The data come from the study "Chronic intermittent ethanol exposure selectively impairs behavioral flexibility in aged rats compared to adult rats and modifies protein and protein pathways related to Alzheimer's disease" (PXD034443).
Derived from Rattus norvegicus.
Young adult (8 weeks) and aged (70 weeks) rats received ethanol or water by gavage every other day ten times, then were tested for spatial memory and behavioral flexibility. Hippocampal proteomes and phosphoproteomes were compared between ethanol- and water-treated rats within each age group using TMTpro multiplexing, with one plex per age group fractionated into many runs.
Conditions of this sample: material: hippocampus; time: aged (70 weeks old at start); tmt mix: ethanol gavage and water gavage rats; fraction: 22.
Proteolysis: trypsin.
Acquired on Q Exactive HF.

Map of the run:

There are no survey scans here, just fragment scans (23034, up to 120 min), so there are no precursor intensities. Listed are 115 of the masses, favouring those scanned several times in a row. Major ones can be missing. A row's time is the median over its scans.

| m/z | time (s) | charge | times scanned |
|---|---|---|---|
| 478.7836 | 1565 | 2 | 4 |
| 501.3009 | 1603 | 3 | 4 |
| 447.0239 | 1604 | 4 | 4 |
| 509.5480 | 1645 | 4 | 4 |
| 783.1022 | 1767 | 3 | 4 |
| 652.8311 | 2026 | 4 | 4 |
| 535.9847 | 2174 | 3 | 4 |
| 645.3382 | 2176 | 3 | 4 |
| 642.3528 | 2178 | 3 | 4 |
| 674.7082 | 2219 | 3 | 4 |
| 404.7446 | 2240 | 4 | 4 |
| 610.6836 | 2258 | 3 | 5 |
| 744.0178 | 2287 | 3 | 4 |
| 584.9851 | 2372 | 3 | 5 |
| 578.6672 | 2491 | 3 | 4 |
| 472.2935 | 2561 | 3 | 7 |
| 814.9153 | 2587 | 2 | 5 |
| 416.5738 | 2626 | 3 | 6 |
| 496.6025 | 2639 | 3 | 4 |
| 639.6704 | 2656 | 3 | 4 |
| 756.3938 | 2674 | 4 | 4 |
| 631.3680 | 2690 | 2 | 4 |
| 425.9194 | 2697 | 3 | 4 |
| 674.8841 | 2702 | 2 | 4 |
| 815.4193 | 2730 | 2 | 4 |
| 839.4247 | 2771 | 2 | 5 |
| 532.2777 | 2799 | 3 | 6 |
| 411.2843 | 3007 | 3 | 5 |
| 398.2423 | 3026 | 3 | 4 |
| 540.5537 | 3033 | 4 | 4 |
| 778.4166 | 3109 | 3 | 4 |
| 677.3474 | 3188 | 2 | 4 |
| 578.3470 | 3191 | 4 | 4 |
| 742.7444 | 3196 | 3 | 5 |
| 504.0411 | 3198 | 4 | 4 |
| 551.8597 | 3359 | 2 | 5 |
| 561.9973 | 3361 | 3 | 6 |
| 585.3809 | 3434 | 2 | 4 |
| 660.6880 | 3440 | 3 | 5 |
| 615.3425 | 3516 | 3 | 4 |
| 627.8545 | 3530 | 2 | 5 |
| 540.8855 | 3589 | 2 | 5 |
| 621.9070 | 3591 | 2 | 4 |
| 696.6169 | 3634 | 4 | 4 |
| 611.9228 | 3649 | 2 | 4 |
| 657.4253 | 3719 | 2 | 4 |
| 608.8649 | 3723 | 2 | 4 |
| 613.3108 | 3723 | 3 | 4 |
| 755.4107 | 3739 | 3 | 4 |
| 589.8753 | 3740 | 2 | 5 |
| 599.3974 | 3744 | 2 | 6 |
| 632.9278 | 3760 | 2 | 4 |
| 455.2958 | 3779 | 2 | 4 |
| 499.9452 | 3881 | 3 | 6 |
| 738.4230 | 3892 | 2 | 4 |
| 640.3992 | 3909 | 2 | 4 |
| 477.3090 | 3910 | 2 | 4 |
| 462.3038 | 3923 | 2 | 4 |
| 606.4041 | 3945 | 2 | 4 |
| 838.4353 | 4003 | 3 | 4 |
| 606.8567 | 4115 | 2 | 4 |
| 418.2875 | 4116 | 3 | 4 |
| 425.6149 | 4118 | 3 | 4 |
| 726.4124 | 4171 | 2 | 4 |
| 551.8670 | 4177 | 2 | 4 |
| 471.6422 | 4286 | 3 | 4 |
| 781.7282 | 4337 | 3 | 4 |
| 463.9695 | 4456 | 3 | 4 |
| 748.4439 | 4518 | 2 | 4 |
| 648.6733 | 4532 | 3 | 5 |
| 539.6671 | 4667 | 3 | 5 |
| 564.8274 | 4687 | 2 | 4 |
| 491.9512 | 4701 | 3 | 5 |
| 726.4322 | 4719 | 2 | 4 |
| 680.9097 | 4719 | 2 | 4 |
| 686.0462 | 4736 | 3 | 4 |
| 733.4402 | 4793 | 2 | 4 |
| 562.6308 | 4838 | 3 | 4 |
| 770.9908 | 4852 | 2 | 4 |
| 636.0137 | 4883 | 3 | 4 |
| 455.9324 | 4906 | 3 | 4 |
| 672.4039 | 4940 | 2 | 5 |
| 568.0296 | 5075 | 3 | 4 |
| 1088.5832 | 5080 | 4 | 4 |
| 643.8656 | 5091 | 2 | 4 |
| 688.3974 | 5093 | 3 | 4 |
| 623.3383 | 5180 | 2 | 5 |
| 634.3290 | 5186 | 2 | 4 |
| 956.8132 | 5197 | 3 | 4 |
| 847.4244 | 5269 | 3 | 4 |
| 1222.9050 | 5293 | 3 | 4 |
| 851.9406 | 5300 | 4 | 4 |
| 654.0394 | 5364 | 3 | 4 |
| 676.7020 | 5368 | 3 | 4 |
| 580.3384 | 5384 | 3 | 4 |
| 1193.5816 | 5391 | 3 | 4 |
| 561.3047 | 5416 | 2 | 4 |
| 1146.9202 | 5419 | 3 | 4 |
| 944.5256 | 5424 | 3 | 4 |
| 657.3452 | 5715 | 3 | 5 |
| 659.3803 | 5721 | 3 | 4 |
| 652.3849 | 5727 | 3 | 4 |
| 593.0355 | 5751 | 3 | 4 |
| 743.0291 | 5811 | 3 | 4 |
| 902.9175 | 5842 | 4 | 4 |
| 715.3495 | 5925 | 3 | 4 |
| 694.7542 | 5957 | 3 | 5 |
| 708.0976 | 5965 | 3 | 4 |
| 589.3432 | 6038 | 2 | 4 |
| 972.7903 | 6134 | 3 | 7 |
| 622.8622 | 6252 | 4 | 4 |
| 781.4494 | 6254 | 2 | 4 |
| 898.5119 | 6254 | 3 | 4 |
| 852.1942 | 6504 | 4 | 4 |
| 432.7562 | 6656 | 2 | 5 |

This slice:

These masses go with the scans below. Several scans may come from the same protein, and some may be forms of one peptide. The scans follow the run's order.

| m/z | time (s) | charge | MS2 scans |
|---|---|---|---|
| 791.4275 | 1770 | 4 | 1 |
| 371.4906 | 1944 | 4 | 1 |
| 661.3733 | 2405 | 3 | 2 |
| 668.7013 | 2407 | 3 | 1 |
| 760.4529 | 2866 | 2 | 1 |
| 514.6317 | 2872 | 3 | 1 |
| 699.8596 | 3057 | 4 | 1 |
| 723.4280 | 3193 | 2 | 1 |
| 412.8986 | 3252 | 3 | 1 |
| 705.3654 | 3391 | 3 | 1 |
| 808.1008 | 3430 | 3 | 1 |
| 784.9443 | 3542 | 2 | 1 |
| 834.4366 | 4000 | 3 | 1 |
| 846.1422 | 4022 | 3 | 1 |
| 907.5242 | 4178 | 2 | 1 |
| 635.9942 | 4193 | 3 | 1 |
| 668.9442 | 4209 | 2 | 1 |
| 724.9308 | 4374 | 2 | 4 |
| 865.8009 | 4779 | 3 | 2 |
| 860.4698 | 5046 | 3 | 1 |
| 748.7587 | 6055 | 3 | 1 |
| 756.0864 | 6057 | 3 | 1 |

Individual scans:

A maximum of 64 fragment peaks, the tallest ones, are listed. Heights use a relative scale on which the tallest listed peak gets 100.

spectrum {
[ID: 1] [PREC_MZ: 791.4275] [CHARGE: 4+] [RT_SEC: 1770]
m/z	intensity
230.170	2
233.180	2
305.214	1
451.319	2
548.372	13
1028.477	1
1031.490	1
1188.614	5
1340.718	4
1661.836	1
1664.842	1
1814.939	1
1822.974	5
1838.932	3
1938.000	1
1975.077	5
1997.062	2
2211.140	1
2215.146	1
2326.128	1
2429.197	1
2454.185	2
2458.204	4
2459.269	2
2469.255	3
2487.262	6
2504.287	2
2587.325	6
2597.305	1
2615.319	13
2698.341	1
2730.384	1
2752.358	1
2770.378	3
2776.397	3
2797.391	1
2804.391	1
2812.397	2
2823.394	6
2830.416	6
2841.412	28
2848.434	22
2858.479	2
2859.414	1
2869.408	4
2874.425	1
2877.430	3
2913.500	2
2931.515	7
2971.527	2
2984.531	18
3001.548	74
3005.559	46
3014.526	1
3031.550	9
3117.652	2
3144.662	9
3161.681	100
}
Possible peptides:
  [+304.2071]-TEK[+304.2071]EEDK[+304.2071]SDTSSSQQPK[+304.2071], carrying a sodium ion in place of a proton (+21.982 Da) at an undetermined site (confidence 40%)
Interpreted peaks:
mz,ion
305.21,whole tag
451.32,y(1)
548.37,y(2)
1340.72,b(6)
1822.97,y(11)
1938.00,y(12)
1997.06,b(9)
2459.27,a(14)
2469.26,b(14)-18
2487.26,b(14)
2587.33,a(15)
2597.31,b(15)-18
2615.32,b(15)

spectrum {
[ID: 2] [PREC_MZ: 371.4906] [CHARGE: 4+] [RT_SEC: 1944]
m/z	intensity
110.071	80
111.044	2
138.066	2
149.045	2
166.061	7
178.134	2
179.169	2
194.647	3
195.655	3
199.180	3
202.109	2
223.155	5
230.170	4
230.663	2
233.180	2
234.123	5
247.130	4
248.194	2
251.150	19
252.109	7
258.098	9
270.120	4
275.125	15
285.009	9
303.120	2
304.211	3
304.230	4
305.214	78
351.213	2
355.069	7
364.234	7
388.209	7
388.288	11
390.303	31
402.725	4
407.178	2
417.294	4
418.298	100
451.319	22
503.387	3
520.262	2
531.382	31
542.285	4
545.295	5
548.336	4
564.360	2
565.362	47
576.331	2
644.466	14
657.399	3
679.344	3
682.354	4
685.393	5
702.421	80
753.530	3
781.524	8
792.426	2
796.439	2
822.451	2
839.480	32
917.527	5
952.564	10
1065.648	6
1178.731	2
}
Possible peptides:
  [+304.2071]-LLLHHNK[+304.2071] (confidence 99%)
Interpreted peaks:
mz,ion
110.07,imm(H)
223.16,int LH-28
247.13,int HH-28
251.15,int LH
252.11,int HN
275.13,int HH
305.21,whole tag
364.23,int LLH
388.21,int LHH
390.30,a(1)
418.30,b(1)
451.32,y(1)
503.39,a(2)
531.38,b(2)
548.34,y(2)-17
565.36,y(2)
644.47,b(3)
685.39,y(3)-17
702.42,y(3)
753.53,a(4)
781.52,b(4)
822.45,y(4)-17
839.48,y(4)
952.56,y(5)
1065.65,y(6)

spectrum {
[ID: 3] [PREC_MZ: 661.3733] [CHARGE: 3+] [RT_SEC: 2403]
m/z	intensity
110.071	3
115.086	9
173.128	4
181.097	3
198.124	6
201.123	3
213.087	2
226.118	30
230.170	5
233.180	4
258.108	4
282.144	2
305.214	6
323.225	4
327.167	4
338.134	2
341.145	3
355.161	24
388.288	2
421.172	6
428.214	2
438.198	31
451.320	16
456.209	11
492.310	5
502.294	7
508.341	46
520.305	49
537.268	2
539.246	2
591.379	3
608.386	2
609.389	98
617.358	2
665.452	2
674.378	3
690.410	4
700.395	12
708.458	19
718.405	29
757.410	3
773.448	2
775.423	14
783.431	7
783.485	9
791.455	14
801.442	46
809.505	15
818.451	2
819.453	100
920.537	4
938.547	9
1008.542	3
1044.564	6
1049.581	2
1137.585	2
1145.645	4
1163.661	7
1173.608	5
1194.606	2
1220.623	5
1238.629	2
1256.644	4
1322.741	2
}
Possible peptides:
  [+304.2071]-SQPTTPQETVTGK[+304.2071] (confidence 99%)
Interpreted peaks:
mz,ion
173.13,int TV-28
198.12,int QP-28
201.12,int TV
226.12,int QP
258.11,int QE
305.21,whole tag
327.17,int QPT
355.16,int PQE
428.21,int QPTT
451.32,y(1)
456.21,int TPQE
492.31,a(2)
502.29,b(2)-18
508.34,y(2)
520.31,b(2)
591.38,y(3)-18
609.39,y(3)
617.36,b(3)
674.38,y(10)-18(2+)
690.41,a(4)
700.40,b(4)-18
708.46,y(4)
718.41,b(4)
791.46,a(5)
801.44,b(5)-18
809.51,y(5)
819.45,b(5)
920.54,y(6)-18
938.55,y(6)
1044.56,b(7)
1049.58,y(7)-17
1145.65,y(8)-18
1163.66,y(8)
1173.61,b(8)
1256.64,b(9)-18

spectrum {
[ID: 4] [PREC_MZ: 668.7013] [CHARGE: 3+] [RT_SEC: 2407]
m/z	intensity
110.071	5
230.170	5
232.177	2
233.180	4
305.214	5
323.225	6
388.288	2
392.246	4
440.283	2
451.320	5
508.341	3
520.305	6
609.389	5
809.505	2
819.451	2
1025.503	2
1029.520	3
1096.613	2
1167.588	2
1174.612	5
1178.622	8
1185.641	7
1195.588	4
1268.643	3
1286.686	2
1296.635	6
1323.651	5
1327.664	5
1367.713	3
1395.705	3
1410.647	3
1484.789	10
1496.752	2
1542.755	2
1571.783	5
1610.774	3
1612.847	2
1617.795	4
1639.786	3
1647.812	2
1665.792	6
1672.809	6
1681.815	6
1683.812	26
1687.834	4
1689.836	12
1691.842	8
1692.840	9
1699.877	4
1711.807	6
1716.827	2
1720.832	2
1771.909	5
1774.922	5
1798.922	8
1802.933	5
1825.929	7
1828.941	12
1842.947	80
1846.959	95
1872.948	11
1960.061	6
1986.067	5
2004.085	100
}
Possible peptides:
  [+304.2071]-SQPTTPQETVTGK[+304.2071], carrying a sodium ion in place of a proton (+21.982 Da) at an undetermined site (confidence 40%)
Interpreted peaks:
mz,ion
305.21,whole tag
392.25,b(1)
451.32,y(1)
508.34,y(2)
520.31,b(2)
609.39,y(3)
809.51,y(5)
819.45,b(5)
1167.59,a(8)
1185.64,y(8)
1195.59,b(8)
1268.64,a(9)
1286.69,y(9)
1296.64,b(9)
1367.71,a(10)
1395.71,b(10)
1484.79,y(11)
1496.75,b(11)
1612.85,y(12)
2004.09,precursor

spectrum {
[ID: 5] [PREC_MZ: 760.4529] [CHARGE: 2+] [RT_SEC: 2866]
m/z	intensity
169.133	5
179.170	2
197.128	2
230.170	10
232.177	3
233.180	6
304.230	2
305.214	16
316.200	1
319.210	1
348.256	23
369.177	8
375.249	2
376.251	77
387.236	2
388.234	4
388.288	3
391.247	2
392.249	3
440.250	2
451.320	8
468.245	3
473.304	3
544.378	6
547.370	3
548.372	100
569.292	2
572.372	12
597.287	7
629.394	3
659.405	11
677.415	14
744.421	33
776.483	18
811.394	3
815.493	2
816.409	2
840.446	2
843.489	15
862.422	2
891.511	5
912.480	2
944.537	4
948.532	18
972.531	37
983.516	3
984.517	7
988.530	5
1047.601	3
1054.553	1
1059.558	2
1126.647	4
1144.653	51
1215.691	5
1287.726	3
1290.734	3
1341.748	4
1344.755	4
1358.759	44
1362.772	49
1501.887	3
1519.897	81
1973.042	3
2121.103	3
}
Possible peptides:
  [+304.2071]-APVGDVEPK[+304.2071] (confidence 99%)
Interpreted peaks:
mz,ion
169.13,int PV-28
197.13,int PV
305.21,whole tag
348.26,a(1)
369.18,int PVGD
376.25,b(1)
451.32,y(1)
468.25,int PVGDV
473.30,b(2)
544.38,a(3)
548.37,y(2)
572.37,b(3)
597.29,int PVGDVE
629.39,b(4)
659.41,y(3)-18
677.42,y(3)
744.42,b(5)
776.48,y(4)
815.49,a(6)
843.49,b(6)
891.51,y(5)
944.54,a(7)
948.53,y(6)
972.53,b(7)
1047.60,y(7)
1126.65,y(8)-18
1144.65,y(8)
1519.90,precursor

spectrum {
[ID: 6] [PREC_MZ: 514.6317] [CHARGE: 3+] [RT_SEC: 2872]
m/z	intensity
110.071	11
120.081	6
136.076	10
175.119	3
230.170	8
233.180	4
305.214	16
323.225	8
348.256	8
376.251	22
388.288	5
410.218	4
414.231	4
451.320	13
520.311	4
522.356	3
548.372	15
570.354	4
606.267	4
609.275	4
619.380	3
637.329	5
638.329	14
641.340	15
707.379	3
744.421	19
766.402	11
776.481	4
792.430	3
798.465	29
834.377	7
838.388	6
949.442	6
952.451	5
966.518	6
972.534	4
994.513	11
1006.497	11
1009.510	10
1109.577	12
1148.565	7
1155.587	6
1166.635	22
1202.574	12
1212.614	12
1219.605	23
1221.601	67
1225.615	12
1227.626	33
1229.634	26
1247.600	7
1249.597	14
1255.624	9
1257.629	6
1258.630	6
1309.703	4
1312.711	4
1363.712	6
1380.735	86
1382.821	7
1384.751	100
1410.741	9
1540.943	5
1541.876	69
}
Compared with scan 5, this peptide measures about 21.98 Da heavier. Shared peaks include scan 5's b(1), b(5), y(1) and y(2). Moved by the same mass: scan 5's b(7) to 994.51, y(4) to 798.47, y(8) to 1166.64.
Possible peptides:
  [+304.2071]-APVGDVEPK[+304.2071] with a sodium ion in place of a proton (+21.982 Da) (unlocalised) (confidence 90%)
Interpreted peaks:
mz,ion
305.21,whole tag
348.26,a(1)
376.25,b(1)
451.32,y(1)
548.37,y(2)
744.42,b(5)
798.47,y(4)
966.52,a(7)
994.51,b(7)
1166.64,y(8)
1541.88,precursor

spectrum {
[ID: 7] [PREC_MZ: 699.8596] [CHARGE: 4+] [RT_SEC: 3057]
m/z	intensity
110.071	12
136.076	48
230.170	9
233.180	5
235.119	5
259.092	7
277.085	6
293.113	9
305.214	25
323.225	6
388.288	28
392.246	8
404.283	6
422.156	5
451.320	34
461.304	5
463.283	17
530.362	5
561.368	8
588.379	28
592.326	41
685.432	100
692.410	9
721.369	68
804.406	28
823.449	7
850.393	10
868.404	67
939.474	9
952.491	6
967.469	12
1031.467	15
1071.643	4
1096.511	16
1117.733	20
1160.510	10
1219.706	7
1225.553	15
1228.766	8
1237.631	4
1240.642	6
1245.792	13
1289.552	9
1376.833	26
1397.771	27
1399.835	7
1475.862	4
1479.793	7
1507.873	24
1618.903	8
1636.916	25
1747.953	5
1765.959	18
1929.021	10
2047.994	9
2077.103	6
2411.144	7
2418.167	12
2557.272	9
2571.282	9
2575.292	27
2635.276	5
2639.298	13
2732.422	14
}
Possible peptides:
  [+304.2071]-SAEEM[+15.9949]YEEMMQK[+304.2071]PHK[+304.2071] (confidence 99%)
Interpreted peaks:
mz,ion
110.07,imm(H)
136.08,imm(Y)
235.12,int PH
259.09,int EE
277.09,int EM[+15.9949]
293.11,int YE
305.21,whole tag
392.25,b(1)
422.16,int YEE
451.32,y(1)
463.28,b(2)
530.36,int K[+304.2071]P
561.37,int QK[+304.2071]
588.38,y(2)
592.33,b(3)
685.43,y(3)
692.41,int MQK[+304.2071]
721.37,b(4)
804.41,b(5)-64
823.45,int MMQK[+304.2071]
850.39,b(5)-18
868.40,b(5)
967.47,b(6)-64
1031.47,b(6)
1096.51,b(13)-17(2+)
1117.73,y(4)
1160.51,b(7)
1225.55,b(8)-64
1228.77,y(5)-17
1245.79,y(5)
1289.55,b(8)
1376.83,y(6)
1507.87,y(7)
1618.90,y(8)-18
1636.92,y(8)
1747.95,y(9)-18
1765.96,y(9)
1929.02,y(10)
2047.99,b(12)-64

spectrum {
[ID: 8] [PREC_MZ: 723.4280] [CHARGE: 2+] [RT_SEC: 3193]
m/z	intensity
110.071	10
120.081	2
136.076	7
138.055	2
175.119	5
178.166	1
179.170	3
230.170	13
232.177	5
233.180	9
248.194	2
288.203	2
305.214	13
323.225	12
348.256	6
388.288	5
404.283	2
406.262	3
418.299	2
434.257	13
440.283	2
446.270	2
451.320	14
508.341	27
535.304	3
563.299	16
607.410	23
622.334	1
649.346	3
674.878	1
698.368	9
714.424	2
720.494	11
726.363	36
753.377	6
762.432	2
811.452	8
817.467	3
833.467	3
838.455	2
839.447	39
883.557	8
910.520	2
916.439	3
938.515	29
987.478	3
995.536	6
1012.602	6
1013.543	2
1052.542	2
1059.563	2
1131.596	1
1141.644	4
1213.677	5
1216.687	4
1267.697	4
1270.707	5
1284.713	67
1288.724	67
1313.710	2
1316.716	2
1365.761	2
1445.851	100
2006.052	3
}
Possible peptides:
  [+304.2071]-EEYIVGK[+304.2071] (confidence 99%)
Interpreted peaks:
mz,ion
136.08,imm(Y)
305.21,whole tag
406.26,a(1)
434.26,b(1)
451.32,y(1)
508.34,y(2)
535.30,a(2)
563.30,b(2)
607.41,y(3)
698.37,a(3)
714.42,precursor-18(2+)
720.49,y(4)
726.36,b(3)
811.45,a(4)
839.45,b(4)
883.56,y(5)
910.52,a(5)
938.52,b(5)
995.54,b(6)
1012.60,y(6)
1445.85,precursor

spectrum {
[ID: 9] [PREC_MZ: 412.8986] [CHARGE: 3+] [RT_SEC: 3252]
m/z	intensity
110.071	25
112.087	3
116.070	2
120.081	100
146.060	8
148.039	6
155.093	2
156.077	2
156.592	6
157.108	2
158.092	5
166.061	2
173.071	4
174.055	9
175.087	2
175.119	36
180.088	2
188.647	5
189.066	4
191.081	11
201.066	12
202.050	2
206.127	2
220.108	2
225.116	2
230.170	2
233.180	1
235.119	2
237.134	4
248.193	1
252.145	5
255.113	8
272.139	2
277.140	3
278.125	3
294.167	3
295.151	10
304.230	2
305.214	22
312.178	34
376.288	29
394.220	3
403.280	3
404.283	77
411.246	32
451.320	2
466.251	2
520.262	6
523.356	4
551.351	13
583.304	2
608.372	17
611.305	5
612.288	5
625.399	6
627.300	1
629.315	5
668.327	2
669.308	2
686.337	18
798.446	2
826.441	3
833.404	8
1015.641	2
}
Possible peptides:
  [+304.2071]-VFGW[+31.9898]VHR (confidence 90%)
Interpreted peaks:
mz,ion
110.07,imm(H)
112.09,imm(R-17)
120.08,imm(F)
156.59,y(2)(2+)
157.11,y(1)-18
158.09,y(1)-17
175.12,y(1)
206.13,y(3)(2+)
237.13,int VH
294.17,y(2)-18
295.15,y(2)-17
305.21,whole tag
312.18,y(2)
376.29,a(1)
394.22,y(3)-17
404.28,b(1)
411.25,y(3)
523.36,a(2)
551.35,b(2)
608.37,b(3)
611.31,y(4)-18
612.29,y(4)-17
629.32,y(4)
669.31,y(5)-17
686.34,y(5)
798.45,a(4)
826.44,b(4)
833.40,y(6)

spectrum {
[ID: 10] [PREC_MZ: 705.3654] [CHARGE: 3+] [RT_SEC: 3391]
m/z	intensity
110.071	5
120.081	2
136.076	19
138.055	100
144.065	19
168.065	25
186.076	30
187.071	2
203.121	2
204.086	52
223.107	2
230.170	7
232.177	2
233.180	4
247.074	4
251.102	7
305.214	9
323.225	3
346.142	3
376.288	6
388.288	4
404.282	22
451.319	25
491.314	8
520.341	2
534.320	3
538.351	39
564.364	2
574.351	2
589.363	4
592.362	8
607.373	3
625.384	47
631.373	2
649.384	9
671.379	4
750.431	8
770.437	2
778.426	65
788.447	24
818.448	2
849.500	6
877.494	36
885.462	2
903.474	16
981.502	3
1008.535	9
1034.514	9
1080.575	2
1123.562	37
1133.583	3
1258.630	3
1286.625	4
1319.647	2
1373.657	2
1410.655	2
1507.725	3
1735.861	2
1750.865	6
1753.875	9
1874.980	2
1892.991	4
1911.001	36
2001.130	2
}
Possible peptides:
  [+304.2071]-VSTGEVMDYSSK[+304.2071] and O-linked sugar of composition HexNAc1 (+203.079 Da), position not fixed by the fragments (confidence 90%)
Interpreted peaks:
mz,ion
136.08,imm(Y)
138.06,HexNAc fragment oxonium
144.07,HexNAc fragment oxonium
168.07,HexNAc-2H2O oxonium
186.08,HexNAc-H2O oxonium
187.07,int GE
204.09,HexNAc oxonium
223.11,int YS-28
247.07,int MD
251.10,int YS
305.21,whole tag
346.14,int VMD
376.29,a(1)
404.28,b(1)
451.32,y(1)
491.31,b(2)
520.34,y(2)-18
538.35,y(2)
564.36,a(3)
574.35,b(3)-18
592.36,b(3)
607.37,y(3)-18
625.38,y(3)
631.37,b(4)-18
649.38,b(4)
750.43,a(5)
770.44,y(4)-18
778.43,b(5)
788.45,y(4)
849.50,a(6)
877.49,b(6)
885.46,y(5)-18
903.47,y(5)
1008.54,b(7)
1034.51,y(6)
1123.56,b(8)
1133.58,y(7)
1258.63,a(9)
1286.63,b(9)
1319.65,y(9)
1373.66,b(10)
1507.73,y(11)
1911.00,Y0

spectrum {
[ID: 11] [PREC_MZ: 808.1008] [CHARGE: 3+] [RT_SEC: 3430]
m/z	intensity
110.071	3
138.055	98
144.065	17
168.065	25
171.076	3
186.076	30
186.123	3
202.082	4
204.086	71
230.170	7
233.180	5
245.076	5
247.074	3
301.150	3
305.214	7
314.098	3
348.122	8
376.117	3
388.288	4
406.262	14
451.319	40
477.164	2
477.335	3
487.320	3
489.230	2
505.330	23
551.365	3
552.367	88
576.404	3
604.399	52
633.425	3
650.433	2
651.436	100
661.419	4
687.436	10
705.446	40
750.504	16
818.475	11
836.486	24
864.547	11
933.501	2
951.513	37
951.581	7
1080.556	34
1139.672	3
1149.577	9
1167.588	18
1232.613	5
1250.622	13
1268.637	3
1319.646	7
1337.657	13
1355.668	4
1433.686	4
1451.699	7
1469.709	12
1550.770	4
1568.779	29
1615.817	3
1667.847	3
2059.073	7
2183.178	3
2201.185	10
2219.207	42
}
Possible peptides:
  [+304.2071]-TVVTMDESTSNVVTK[+304.2071], carrying O-linked sugar of composition HexNAc1 (+203.079 Da) at an undetermined site (confidence 90%)
Interpreted peaks:
mz,ion
138.06,HexNAc fragment oxonium
144.07,HexNAc fragment oxonium
168.07,HexNAc-2H2O oxonium
186.08,HexNAc-H2O oxonium
202.08,int SN
204.09,HexNAc oxonium
245.08,int DE
247.07,int MD
301.15,int SNV
305.21,whole tag
348.12,int TMD
376.12,int MDE
406.26,b(1)
451.32,y(1)
477.16,int TMDE
477.34,a(2)
487.32,b(2)-18
505.33,b(2)
552.37,y(2)
576.40,a(3)
604.40,b(3)
633.43,y(3)-18
651.44,y(3)
687.44,b(4)-18
705.45,b(4)
750.50,y(4)
818.48,b(5)-18
836.49,b(5)
864.55,y(5)
933.50,b(6)-18
951.51,b(6)
951.58,y(6)
1080.56,b(7)
1149.58,b(8)-18
1167.59,b(8)
1250.62,b(9)-18
1268.64,b(9)
1337.66,b(10)-18
1355.67,b(10)
1451.70,b(11)-18
1469.71,b(11)
1550.77,b(12)-18
1568.78,b(12)
1615.82,y(12)
1667.85,b(13)
2219.21,Y0

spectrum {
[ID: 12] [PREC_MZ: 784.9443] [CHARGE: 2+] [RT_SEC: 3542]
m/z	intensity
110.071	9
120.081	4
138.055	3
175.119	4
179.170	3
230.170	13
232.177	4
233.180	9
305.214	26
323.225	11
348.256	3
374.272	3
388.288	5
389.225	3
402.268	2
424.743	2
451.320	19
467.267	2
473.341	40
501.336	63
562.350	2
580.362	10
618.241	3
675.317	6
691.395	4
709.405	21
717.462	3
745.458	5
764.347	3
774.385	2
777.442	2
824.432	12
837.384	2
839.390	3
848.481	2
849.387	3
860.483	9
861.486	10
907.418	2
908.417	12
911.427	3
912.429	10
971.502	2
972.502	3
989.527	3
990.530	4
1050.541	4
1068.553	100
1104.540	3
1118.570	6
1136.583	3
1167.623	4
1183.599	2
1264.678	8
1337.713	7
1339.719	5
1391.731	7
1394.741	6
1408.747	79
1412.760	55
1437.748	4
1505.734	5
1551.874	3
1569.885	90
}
Possible peptides:
  [+304.2071]-PVPFDEEK[+304.2071] (confidence 99%)
Interpreted peaks:
mz,ion
120.08,imm(F)
305.21,whole tag
374.27,a(1)
402.27,b(1)
451.32,y(1)
473.34,a(2)
501.34,b(2)
562.35,y(2)-18
580.36,y(2)
618.24,int PFDEE
691.40,y(3)-18
709.41,y(3)
717.46,a(4)
745.46,b(4)
824.43,y(4)
860.48,b(5)
861.49,b(5) M+1
971.50,y(5)
972.50,y(5) M+1
989.53,b(6)
1050.54,y(6)-18
1068.55,y(6)
1118.57,b(7)
1167.62,y(7)

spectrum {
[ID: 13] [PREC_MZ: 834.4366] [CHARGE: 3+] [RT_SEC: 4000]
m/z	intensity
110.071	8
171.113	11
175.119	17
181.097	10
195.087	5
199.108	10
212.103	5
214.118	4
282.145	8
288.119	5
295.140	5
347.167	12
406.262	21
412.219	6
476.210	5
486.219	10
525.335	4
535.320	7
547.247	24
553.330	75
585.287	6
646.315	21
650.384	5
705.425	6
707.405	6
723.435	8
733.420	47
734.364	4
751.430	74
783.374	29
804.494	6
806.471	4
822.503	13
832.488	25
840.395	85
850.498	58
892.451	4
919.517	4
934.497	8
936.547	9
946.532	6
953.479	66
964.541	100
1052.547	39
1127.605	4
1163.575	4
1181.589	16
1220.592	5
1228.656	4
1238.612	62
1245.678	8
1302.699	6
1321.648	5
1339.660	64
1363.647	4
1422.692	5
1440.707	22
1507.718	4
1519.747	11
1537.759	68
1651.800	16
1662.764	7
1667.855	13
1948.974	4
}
Possible peptides:
  [+304.2071]-TFPTVNPTTGEVIGHVAEGDR (confidence 99%)
Interpreted peaks:
mz,ion
110.07,imm(H)
171.11,int IG
175.12,y(1)
181.10,int PT-18
195.09,int GH
199.11,int PT
212.10,int NP
214.12,int VN
288.12,int TGE
347.17,y(3)
406.26,b(1)
412.22,int PTVN
476.21,y(4)
486.22,int PTTGE
525.34,a(2)
535.32,b(2)-18
547.25,y(5)
553.33,b(2)
585.29,int PTTGEV
646.32,y(6)
650.38,b(3)
723.44,a(4)
733.42,b(4)-18
751.43,b(4)
783.37,y(7)
822.50,a(5)
832.49,b(5)-18
840.40,y(8)
850.50,b(5)
936.55,a(6)
946.53,b(6)-18
953.48,y(9)
964.54,b(6)
1052.55,y(10)
1163.58,y(11)-18
1181.59,y(11)
1220.59,y(12)-18
1238.61,y(12)
1245.68,b(9)-18
1302.70,b(10)-18
1321.65,y(13)-18
1339.66,y(13)
1422.69,y(14)-18
1440.71,y(14)
1519.75,y(15)-18
1537.76,y(15)
1651.80,y(16)
1948.97,y(19)

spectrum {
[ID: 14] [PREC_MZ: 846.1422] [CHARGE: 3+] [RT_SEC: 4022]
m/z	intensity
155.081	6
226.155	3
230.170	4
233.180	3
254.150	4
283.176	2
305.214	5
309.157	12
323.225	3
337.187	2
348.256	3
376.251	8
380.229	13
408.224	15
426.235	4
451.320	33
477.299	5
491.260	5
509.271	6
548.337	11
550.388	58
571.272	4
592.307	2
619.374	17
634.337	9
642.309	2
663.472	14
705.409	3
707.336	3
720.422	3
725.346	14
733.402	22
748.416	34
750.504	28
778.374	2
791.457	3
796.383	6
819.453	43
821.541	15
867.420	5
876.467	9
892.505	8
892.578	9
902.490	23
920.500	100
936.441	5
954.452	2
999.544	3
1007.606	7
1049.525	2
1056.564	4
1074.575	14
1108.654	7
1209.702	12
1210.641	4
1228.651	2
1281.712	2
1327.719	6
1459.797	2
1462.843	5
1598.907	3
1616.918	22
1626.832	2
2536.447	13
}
Possible peptides:
  [+304.2071]-ATAAEATPGPGVTTDAASIVK[+304.2071] (confidence 75%)
Interpreted peaks:
mz,ion
155.08,int PG
254.15,int PGV
305.21,whole tag
309.16,int PGPG
348.26,a(1)
376.25,b(1)
408.22,int PGPGV
451.32,y(1)
477.30,b(2)
509.27,int PGPGVT
548.34,b(3)
550.39,y(2)
571.27,int PGVTTD
619.37,b(4)
663.47,y(3)
720.42,a(5)
748.42,b(5)
750.50,y(4)
791.46,a(6)
819.45,b(6)
821.54,y(5)
892.51,a(7)
892.58,y(6)
902.49,b(7)-18
920.50,b(7)
999.54,b(8)-18
1007.61,y(7)
1056.56,b(9)-18
1074.58,b(9)
1108.65,y(8)
1209.70,y(9)
1210.64,b(11)-18
1228.65,b(11)
1327.72,b(12)
1462.84,y(12)
1598.91,y(14)-18
1616.92,y(14)
1626.83,b(15)-18

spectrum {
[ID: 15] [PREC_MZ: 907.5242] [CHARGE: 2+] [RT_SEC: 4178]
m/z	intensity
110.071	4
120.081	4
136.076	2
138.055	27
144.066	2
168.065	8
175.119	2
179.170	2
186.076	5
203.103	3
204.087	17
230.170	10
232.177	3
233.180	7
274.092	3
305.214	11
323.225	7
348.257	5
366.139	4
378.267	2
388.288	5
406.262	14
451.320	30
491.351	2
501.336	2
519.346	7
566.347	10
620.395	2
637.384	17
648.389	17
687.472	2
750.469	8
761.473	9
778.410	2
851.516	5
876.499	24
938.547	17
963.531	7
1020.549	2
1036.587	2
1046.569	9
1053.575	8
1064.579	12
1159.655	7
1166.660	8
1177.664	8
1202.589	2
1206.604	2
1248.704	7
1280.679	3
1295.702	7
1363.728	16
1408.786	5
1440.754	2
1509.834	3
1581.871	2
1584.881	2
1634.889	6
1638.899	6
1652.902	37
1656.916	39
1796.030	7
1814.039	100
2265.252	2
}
Possible peptides:
  [+304.2071]-TIELN[+0.9840]STIADK[+304.2071] (confidence 99%)
Interpreted peaks:
mz,ion
305.21,whole tag
378.27,a(1)
406.26,b(1)
451.32,y(1)
491.35,a(2)
501.34,b(2)-18
519.35,b(2)
566.35,y(2)
620.40,a(3)
637.38,y(3)
648.39,b(3)
750.47,y(4)
761.47,b(4)
851.52,y(5)
876.50,b(5)
938.55,y(6)
963.53,b(6)
1036.59,a(7)
1046.57,b(7)-18
1053.58,y(7)
1064.58,b(7)
1159.66,b(8)-18
1166.66,y(8)
1177.66,b(8)
1248.70,b(9)
1295.70,y(9)
1363.73,b(10)
1408.79,y(10)
1814.04,precursor

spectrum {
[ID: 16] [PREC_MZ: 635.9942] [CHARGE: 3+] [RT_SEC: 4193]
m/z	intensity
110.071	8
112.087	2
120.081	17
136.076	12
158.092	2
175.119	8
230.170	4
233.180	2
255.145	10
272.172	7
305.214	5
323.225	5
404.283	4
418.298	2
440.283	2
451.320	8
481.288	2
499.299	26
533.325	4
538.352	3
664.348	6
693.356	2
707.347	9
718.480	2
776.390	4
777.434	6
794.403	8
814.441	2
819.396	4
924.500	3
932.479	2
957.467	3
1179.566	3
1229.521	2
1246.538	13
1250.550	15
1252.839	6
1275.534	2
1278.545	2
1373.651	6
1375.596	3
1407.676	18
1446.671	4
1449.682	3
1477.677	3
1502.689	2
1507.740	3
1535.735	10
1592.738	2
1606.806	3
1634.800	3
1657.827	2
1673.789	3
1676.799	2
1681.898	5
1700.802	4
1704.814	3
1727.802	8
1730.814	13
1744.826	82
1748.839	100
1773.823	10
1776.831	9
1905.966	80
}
Possible peptides: none found

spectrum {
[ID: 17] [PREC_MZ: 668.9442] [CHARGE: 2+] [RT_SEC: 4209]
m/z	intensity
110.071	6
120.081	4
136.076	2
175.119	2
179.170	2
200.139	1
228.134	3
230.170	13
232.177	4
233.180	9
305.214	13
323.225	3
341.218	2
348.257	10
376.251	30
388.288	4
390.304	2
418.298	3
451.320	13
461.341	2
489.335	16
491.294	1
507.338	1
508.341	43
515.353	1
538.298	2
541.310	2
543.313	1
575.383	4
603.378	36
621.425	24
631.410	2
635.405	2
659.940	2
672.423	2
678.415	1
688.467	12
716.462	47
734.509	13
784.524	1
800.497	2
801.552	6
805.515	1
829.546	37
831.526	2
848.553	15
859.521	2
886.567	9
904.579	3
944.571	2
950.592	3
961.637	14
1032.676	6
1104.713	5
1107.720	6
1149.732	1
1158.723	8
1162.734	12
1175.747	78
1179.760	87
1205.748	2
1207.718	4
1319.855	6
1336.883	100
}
Possible peptides:
  [+304.2071]-ALNLIGK[+304.2071] (confidence 99%)
Interpreted peaks:
mz,ion
200.14,int LN-28
228.13,int LN
305.21,whole tag
341.22,int LNL
348.26,a(1)
376.25,b(1)
451.32,y(1)
461.34,a(2)
489.34,b(2)
508.34,y(2)
575.38,a(3)
603.38,b(3)
621.43,y(3)
659.94,precursor-18(2+)
688.47,a(4)
716.46,b(4)
734.51,y(4)
801.55,a(5)
829.55,b(5)
831.53,y(5)-17
848.55,y(5)
886.57,b(6)
961.64,y(6)
1336.88,precursor

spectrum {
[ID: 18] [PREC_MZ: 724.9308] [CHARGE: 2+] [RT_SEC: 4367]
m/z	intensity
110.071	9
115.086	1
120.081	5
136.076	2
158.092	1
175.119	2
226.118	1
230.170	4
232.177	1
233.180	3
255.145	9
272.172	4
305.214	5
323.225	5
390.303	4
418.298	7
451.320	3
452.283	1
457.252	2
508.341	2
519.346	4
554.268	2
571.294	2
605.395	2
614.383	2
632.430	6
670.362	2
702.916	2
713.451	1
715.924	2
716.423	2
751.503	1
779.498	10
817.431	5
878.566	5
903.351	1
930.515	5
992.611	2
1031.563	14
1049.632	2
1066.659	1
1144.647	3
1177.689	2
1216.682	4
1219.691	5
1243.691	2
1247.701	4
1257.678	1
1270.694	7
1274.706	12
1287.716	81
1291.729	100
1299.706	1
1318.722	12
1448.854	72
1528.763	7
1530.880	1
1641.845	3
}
Possible peptides:
  [+304.2071]-LTLFVNGQPR (confidence 99%)
Interpreted peaks:
mz,ion
120.08,imm(F)
158.09,y(1)-17
175.12,y(1)
255.15,y(2)-17
272.17,y(2)
305.21,whole tag
390.30,a(1)
418.30,b(1)
457.25,y(4)
519.35,b(2)
554.27,y(5)-17
571.29,y(5)
632.43,b(3)
670.36,y(6)
715.92,precursor-18(2+)
716.42,precursor-17(2+)
751.50,a(4)
779.50,b(4)
817.43,y(7)
878.57,b(5)
930.52,y(8)
992.61,b(6)
1031.56,y(9)
1049.63,b(7)
1177.69,b(8)
1448.85,precursor

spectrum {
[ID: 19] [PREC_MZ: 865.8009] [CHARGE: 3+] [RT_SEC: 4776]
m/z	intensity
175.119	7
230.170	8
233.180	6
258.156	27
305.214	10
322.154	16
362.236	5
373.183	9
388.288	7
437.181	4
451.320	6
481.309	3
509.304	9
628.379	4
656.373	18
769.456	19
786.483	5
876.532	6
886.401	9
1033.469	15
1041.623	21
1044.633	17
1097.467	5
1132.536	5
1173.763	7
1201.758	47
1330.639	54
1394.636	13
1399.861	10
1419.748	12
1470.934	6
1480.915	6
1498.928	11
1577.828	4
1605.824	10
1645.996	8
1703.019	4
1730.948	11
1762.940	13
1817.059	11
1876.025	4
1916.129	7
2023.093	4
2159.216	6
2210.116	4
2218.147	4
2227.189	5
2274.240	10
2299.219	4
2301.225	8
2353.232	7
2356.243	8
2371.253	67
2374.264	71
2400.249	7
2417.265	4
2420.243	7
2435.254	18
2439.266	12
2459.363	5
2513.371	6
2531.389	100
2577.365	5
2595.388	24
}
Possible peptides:
  [+304.2071]-GFFIK[+304.2071]PTVFGNVQDDM[+15.9949]R (confidence 99%)
Interpreted peaks:
mz,ion
175.12,y(1)
258.16,y(2)-64
305.21,whole tag
322.15,y(2)
362.24,b(1)
373.18,y(3)-64
437.18,y(3)
481.31,a(2)
509.30,b(2)
628.38,a(3)
656.37,b(3)
769.46,b(4)
886.40,y(8)-64
1033.47,y(9)-64
1097.47,y(9)
1132.54,y(10)-64
1173.76,a(5)
1201.76,b(5)
1330.64,y(12)-64
1394.64,y(12)
1399.86,b(7)
1470.93,a(8)
1480.92,b(8)-18
1498.93,b(8)
1646.00,b(9)
1703.02,b(10)
1762.94,y(13)-64
1817.06,b(11)
1876.03,y(14)-64
1916.13,b(12)
2023.09,y(15)-64
2159.22,b(14)
2274.24,b(15)
2595.39,precursor

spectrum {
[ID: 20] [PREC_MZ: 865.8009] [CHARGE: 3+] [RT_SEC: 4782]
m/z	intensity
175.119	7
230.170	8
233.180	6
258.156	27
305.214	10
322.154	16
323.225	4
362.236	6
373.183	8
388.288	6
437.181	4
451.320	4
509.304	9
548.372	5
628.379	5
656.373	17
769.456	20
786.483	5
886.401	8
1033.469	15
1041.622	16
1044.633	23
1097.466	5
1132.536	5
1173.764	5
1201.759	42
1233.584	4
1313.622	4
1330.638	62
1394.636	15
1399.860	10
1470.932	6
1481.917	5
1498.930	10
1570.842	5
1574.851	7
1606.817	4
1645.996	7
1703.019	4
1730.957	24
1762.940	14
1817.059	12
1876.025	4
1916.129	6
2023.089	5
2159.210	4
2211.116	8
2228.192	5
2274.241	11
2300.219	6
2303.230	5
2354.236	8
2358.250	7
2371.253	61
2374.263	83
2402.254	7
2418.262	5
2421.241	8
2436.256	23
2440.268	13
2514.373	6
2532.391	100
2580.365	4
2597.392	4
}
Same precursor as scan 19 and at about the same time. Shared peaks include scan 19's b(12), b(14), b(15), y(1), y(2), y(3), y(9) and y(12).
Possible peptides:
  [+304.2071]-GFFIK[+304.2071]PTVFGNVQDDM[+15.9949]R (confidence 99%)
Interpreted peaks:
mz,ion
175.12,y(1)
258.16,y(2)-64
305.21,whole tag
322.15,y(2)
362.24,b(1)
373.18,y(3)-64
437.18,y(3)
509.30,b(2)
628.38,a(3)
656.37,b(3)
769.46,b(4)
886.40,y(8)-64
1033.47,y(9)-64
1097.47,y(9)
1132.54,y(10)-64
1173.76,a(5)
1201.76,b(5)
1233.58,y(11)-64
1330.64,y(12)-64
1394.64,y(12)
1399.86,b(7)
1470.93,a(8)
1498.93,b(8)
1646.00,b(9)
1703.02,b(10)
1762.94,y(13)-64
1817.06,b(11)
1876.03,y(14)-64
1916.13,b(12)
2023.09,y(15)-64
2159.21,b(14)
2274.24,b(15)

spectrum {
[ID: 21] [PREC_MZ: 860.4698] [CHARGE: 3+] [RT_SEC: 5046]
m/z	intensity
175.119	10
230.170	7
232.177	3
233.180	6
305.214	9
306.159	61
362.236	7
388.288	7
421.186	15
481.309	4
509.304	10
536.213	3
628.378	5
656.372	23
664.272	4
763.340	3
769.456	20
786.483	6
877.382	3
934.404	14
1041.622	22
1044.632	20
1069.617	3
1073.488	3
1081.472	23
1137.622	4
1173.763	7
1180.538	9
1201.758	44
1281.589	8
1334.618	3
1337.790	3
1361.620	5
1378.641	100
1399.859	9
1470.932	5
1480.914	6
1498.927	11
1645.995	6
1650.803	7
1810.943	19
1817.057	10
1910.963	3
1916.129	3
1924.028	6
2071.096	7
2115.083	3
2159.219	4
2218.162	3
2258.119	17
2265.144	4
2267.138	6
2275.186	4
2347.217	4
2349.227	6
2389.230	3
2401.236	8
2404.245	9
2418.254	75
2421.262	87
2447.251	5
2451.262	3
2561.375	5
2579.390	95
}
Relative to scan 19, this peptide measures about 15.99 Da lighter. The peaks in common include scan 19's b(5), b(7), b(8), b(9), b(11), b(12), b(14) and y(1). Moved by the same mass: scan 19's y(2) to 306.16, y(3) to 421.19, y(9) to 1081.47, y(12) to 1378.64.
Possible peptides:
  [+304.2071]-GFFIK[+304.2071]PTVFGNVQDDMR (confidence 99%)
Interpreted peaks:
mz,ion
175.12,y(1)
305.21,whole tag
306.16,y(2)
362.24,b(1)
421.19,y(3)
481.31,a(2)
509.30,b(2)
536.21,y(4)
628.38,a(3)
656.37,b(3)
664.27,y(5)
763.34,y(6)
769.46,b(4)
877.38,y(7)
934.40,y(8)
1081.47,y(9)
1137.62,b(15)(2+)
1173.76,a(5)
1180.54,y(10)
1201.76,b(5)
1281.59,y(11)
1361.62,y(12)-17
1378.64,y(12)
1399.86,b(7)
1470.93,a(8)
1480.91,b(8)-18
1498.93,b(8)
1646.00,b(9)
1810.94,y(13)
1817.06,b(11)
1916.13,b(12)
1924.03,y(14)
2071.10,y(15)
2159.22,b(14)
2218.16,y(16)
2579.39,precursor

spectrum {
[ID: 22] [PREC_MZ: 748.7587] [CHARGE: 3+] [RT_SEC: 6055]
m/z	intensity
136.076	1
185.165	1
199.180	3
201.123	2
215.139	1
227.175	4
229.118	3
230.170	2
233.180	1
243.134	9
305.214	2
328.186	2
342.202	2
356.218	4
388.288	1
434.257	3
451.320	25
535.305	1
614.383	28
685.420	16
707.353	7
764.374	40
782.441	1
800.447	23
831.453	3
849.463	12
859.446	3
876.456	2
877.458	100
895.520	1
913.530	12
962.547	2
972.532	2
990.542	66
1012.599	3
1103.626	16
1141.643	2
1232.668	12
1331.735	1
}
Possible peptides:
  [+304.2071]-ETGDGIILEVLDAYK[+304.2071] (confidence 99%)
Interpreted peaks:
mz,ion
136.08,imm(Y)
199.18,int II-28
201.12,int EV-28
215.14,int LE-28
227.18,int II
229.12,int EV
243.13,int LE
305.21,whole tag
328.19,int VLD
342.20,int LEV
356.22,int ILE
434.26,b(1)
451.32,y(1)
535.31,b(2)
614.38,y(2)
685.42,y(3)
707.35,b(4)
764.37,b(5)
782.44,y(4)-18
800.45,y(4)
849.46,a(6)
859.45,b(6)-18
877.46,b(6)
895.52,y(5)-18
913.53,y(5)
962.55,a(7)
972.53,b(7)-18
990.54,b(7)
1012.60,y(6)
1103.63,b(8)
1141.64,y(7)
1232.67,b(9)
1331.74,b(10)

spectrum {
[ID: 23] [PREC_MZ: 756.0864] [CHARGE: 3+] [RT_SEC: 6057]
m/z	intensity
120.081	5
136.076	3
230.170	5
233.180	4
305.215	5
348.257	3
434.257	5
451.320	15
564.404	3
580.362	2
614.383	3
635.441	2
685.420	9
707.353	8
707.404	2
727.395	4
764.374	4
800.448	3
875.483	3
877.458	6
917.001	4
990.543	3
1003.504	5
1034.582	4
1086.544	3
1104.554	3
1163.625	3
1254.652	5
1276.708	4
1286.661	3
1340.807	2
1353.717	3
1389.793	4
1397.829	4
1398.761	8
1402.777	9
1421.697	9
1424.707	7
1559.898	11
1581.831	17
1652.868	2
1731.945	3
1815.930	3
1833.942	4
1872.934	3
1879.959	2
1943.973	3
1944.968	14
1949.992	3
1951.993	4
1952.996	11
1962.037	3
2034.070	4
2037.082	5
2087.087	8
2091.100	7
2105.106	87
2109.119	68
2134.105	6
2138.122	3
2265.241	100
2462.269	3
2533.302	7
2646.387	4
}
Relative to scan 22, this peptide measures about 21.98 Da heavier. Shared peaks include scan 22's b(4), b(5), b(6), b(7), y(1), y(2), y(3) and y(4). Shifted by that mass: scan 22's b(9) to 1254.65, b(10) to 1353.72, y(7) to 1163.63.
Possible peptides:
  [+304.2071]-ETGDGIILEVLDAYK[+304.2071] and a sodium ion in place of a proton (+21.982 Da), position not fixed by the fragments (confidence 90%)
Interpreted peaks:
mz,ion
136.08,imm(Y)
305.22,whole tag
434.26,b(1)
451.32,y(1)
614.38,y(2)
685.42,y(3)
707.35,b(4)
764.37,b(5)
800.45,y(4)
877.46,b(6)
917.00,y(14)(2+)
990.54,b(7)
1163.63,y(7)
1254.65,b(9)
1276.71,y(8)
1353.72,b(10)
1389.79,y(9)
1559.90,y(11)
1581.83,b(12)
1652.87,b(13)
1731.95,y(13)
1815.93,b(14)

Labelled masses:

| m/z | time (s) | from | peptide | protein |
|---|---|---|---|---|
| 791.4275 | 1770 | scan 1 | [+304.2071]-TEK[+304.2071]EEDK[+304.2071]SDTSSSQQPK[+304.2071] with a sodium ion in place of a proton (+21.982 Da) (unlocalised) (only a guess) | Pclo, if the peptide is right |
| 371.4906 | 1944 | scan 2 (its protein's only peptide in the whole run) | [+304.2071]-LLLHHNK[+304.2071] | Rasa2 (rests on one peptide) |
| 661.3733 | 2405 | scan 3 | [+304.2071]-SQPTTPQETVTGK[+304.2071] | Pclo |
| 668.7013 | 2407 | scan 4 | [+304.2071]-SQPTTPQETVTGK[+304.2071] plus a sodium ion in place of a proton (+21.982 Da), site not determined (only a guess) | Pclo, if the peptide is right |
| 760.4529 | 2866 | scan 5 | [+304.2071]-APVGDVEPK[+304.2071] | Pclo |
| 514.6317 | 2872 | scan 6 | [+304.2071]-APVGDVEPK[+304.2071] with a sodium ion in place of a proton (+21.982 Da); the site is not settled | Pclo |
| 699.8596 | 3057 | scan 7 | [+304.2071]-SAEEM[+15.9949]YEEMMQK[+304.2071]PHK[+304.2071] | Pclo |
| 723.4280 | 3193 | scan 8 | [+304.2071]-EEYIVGK[+304.2071] | Akap1 |
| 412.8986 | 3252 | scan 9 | [+304.2071]-VFGW[+31.9898]VHR | Nars1 |
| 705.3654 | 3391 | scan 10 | [+304.2071]-VSTGEVMDYSSK[+304.2071] and O-linked sugar of composition HexNAc1 (+203.079 Da), position not fixed by the fragments | Pclo |
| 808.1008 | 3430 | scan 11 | [+304.2071]-TVVTMDESTSNVVTK[+304.2071] plus O-linked sugar of composition HexNAc1 (+203.079 Da), site not determined | Pclo |
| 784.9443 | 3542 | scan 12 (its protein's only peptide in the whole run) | [+304.2071]-PVPFDEEK[+304.2071] | Plcg1 (rests on one peptide) |
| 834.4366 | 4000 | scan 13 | [+304.2071]-TFPTVNPTTGEVIGHVAEGDR | Aldh1b1 |
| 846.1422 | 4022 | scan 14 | [+304.2071]-ATAAEATPGPGVTTDAASIVK[+304.2071] (uncertain) | - |
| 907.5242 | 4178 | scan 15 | [+304.2071]-TIELN[+0.9840]STIADK[+304.2071] | Pclo |
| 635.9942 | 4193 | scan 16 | unlabelled | - |
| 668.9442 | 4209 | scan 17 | [+304.2071]-ALNLIGK[+304.2071] | Akap1 |
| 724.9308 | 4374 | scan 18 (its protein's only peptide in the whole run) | [+304.2071]-LTLFVNGQPR | Tfg (rests on one peptide) |
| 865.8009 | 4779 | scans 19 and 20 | [+304.2071]-GFFIK[+304.2071]PTVFGNVQDDM[+15.9949]R | Aldh1b1 |
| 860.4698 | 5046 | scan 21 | [+304.2071]-GFFIK[+304.2071]PTVFGNVQDDMR | Aldh1b1 |
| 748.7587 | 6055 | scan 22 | [+304.2071]-ETGDGIILEVLDAYK[+304.2071] | Pclo |
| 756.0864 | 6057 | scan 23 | [+304.2071]-ETGDGIILEVLDAYK[+304.2071], carrying a sodium ion in place of a proton (+21.982 Da) at an undetermined site | Pclo |

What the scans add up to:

- Scans 3, 5, 6, 7, 10, 11, 15, 22 and 23: 7 peptides of Protein piccolo (Pclo, Q9JKS6). These scans cover residues 700-708, 869-881, 1616-1626, 1860-1874, 2252-2266, 2852-2866 and 2975-2986 of its 5085 residues. Scans 1 and 4 may belong here too.
- Scans 8 and 17: 2 peptides of A-kinase anchor protein 1, mitochondrial (Akap1, O88884). These scans cover residues 249-255 and 618-624 of its 854 residues.
- Scans 13, 19, 20 and 21: 2 peptides of Aldehyde dehydrogenase X, mitochondrial (Aldh1b1, Q66HF8). These scans cover residues 55-75 and 397-413 of its 519 residues.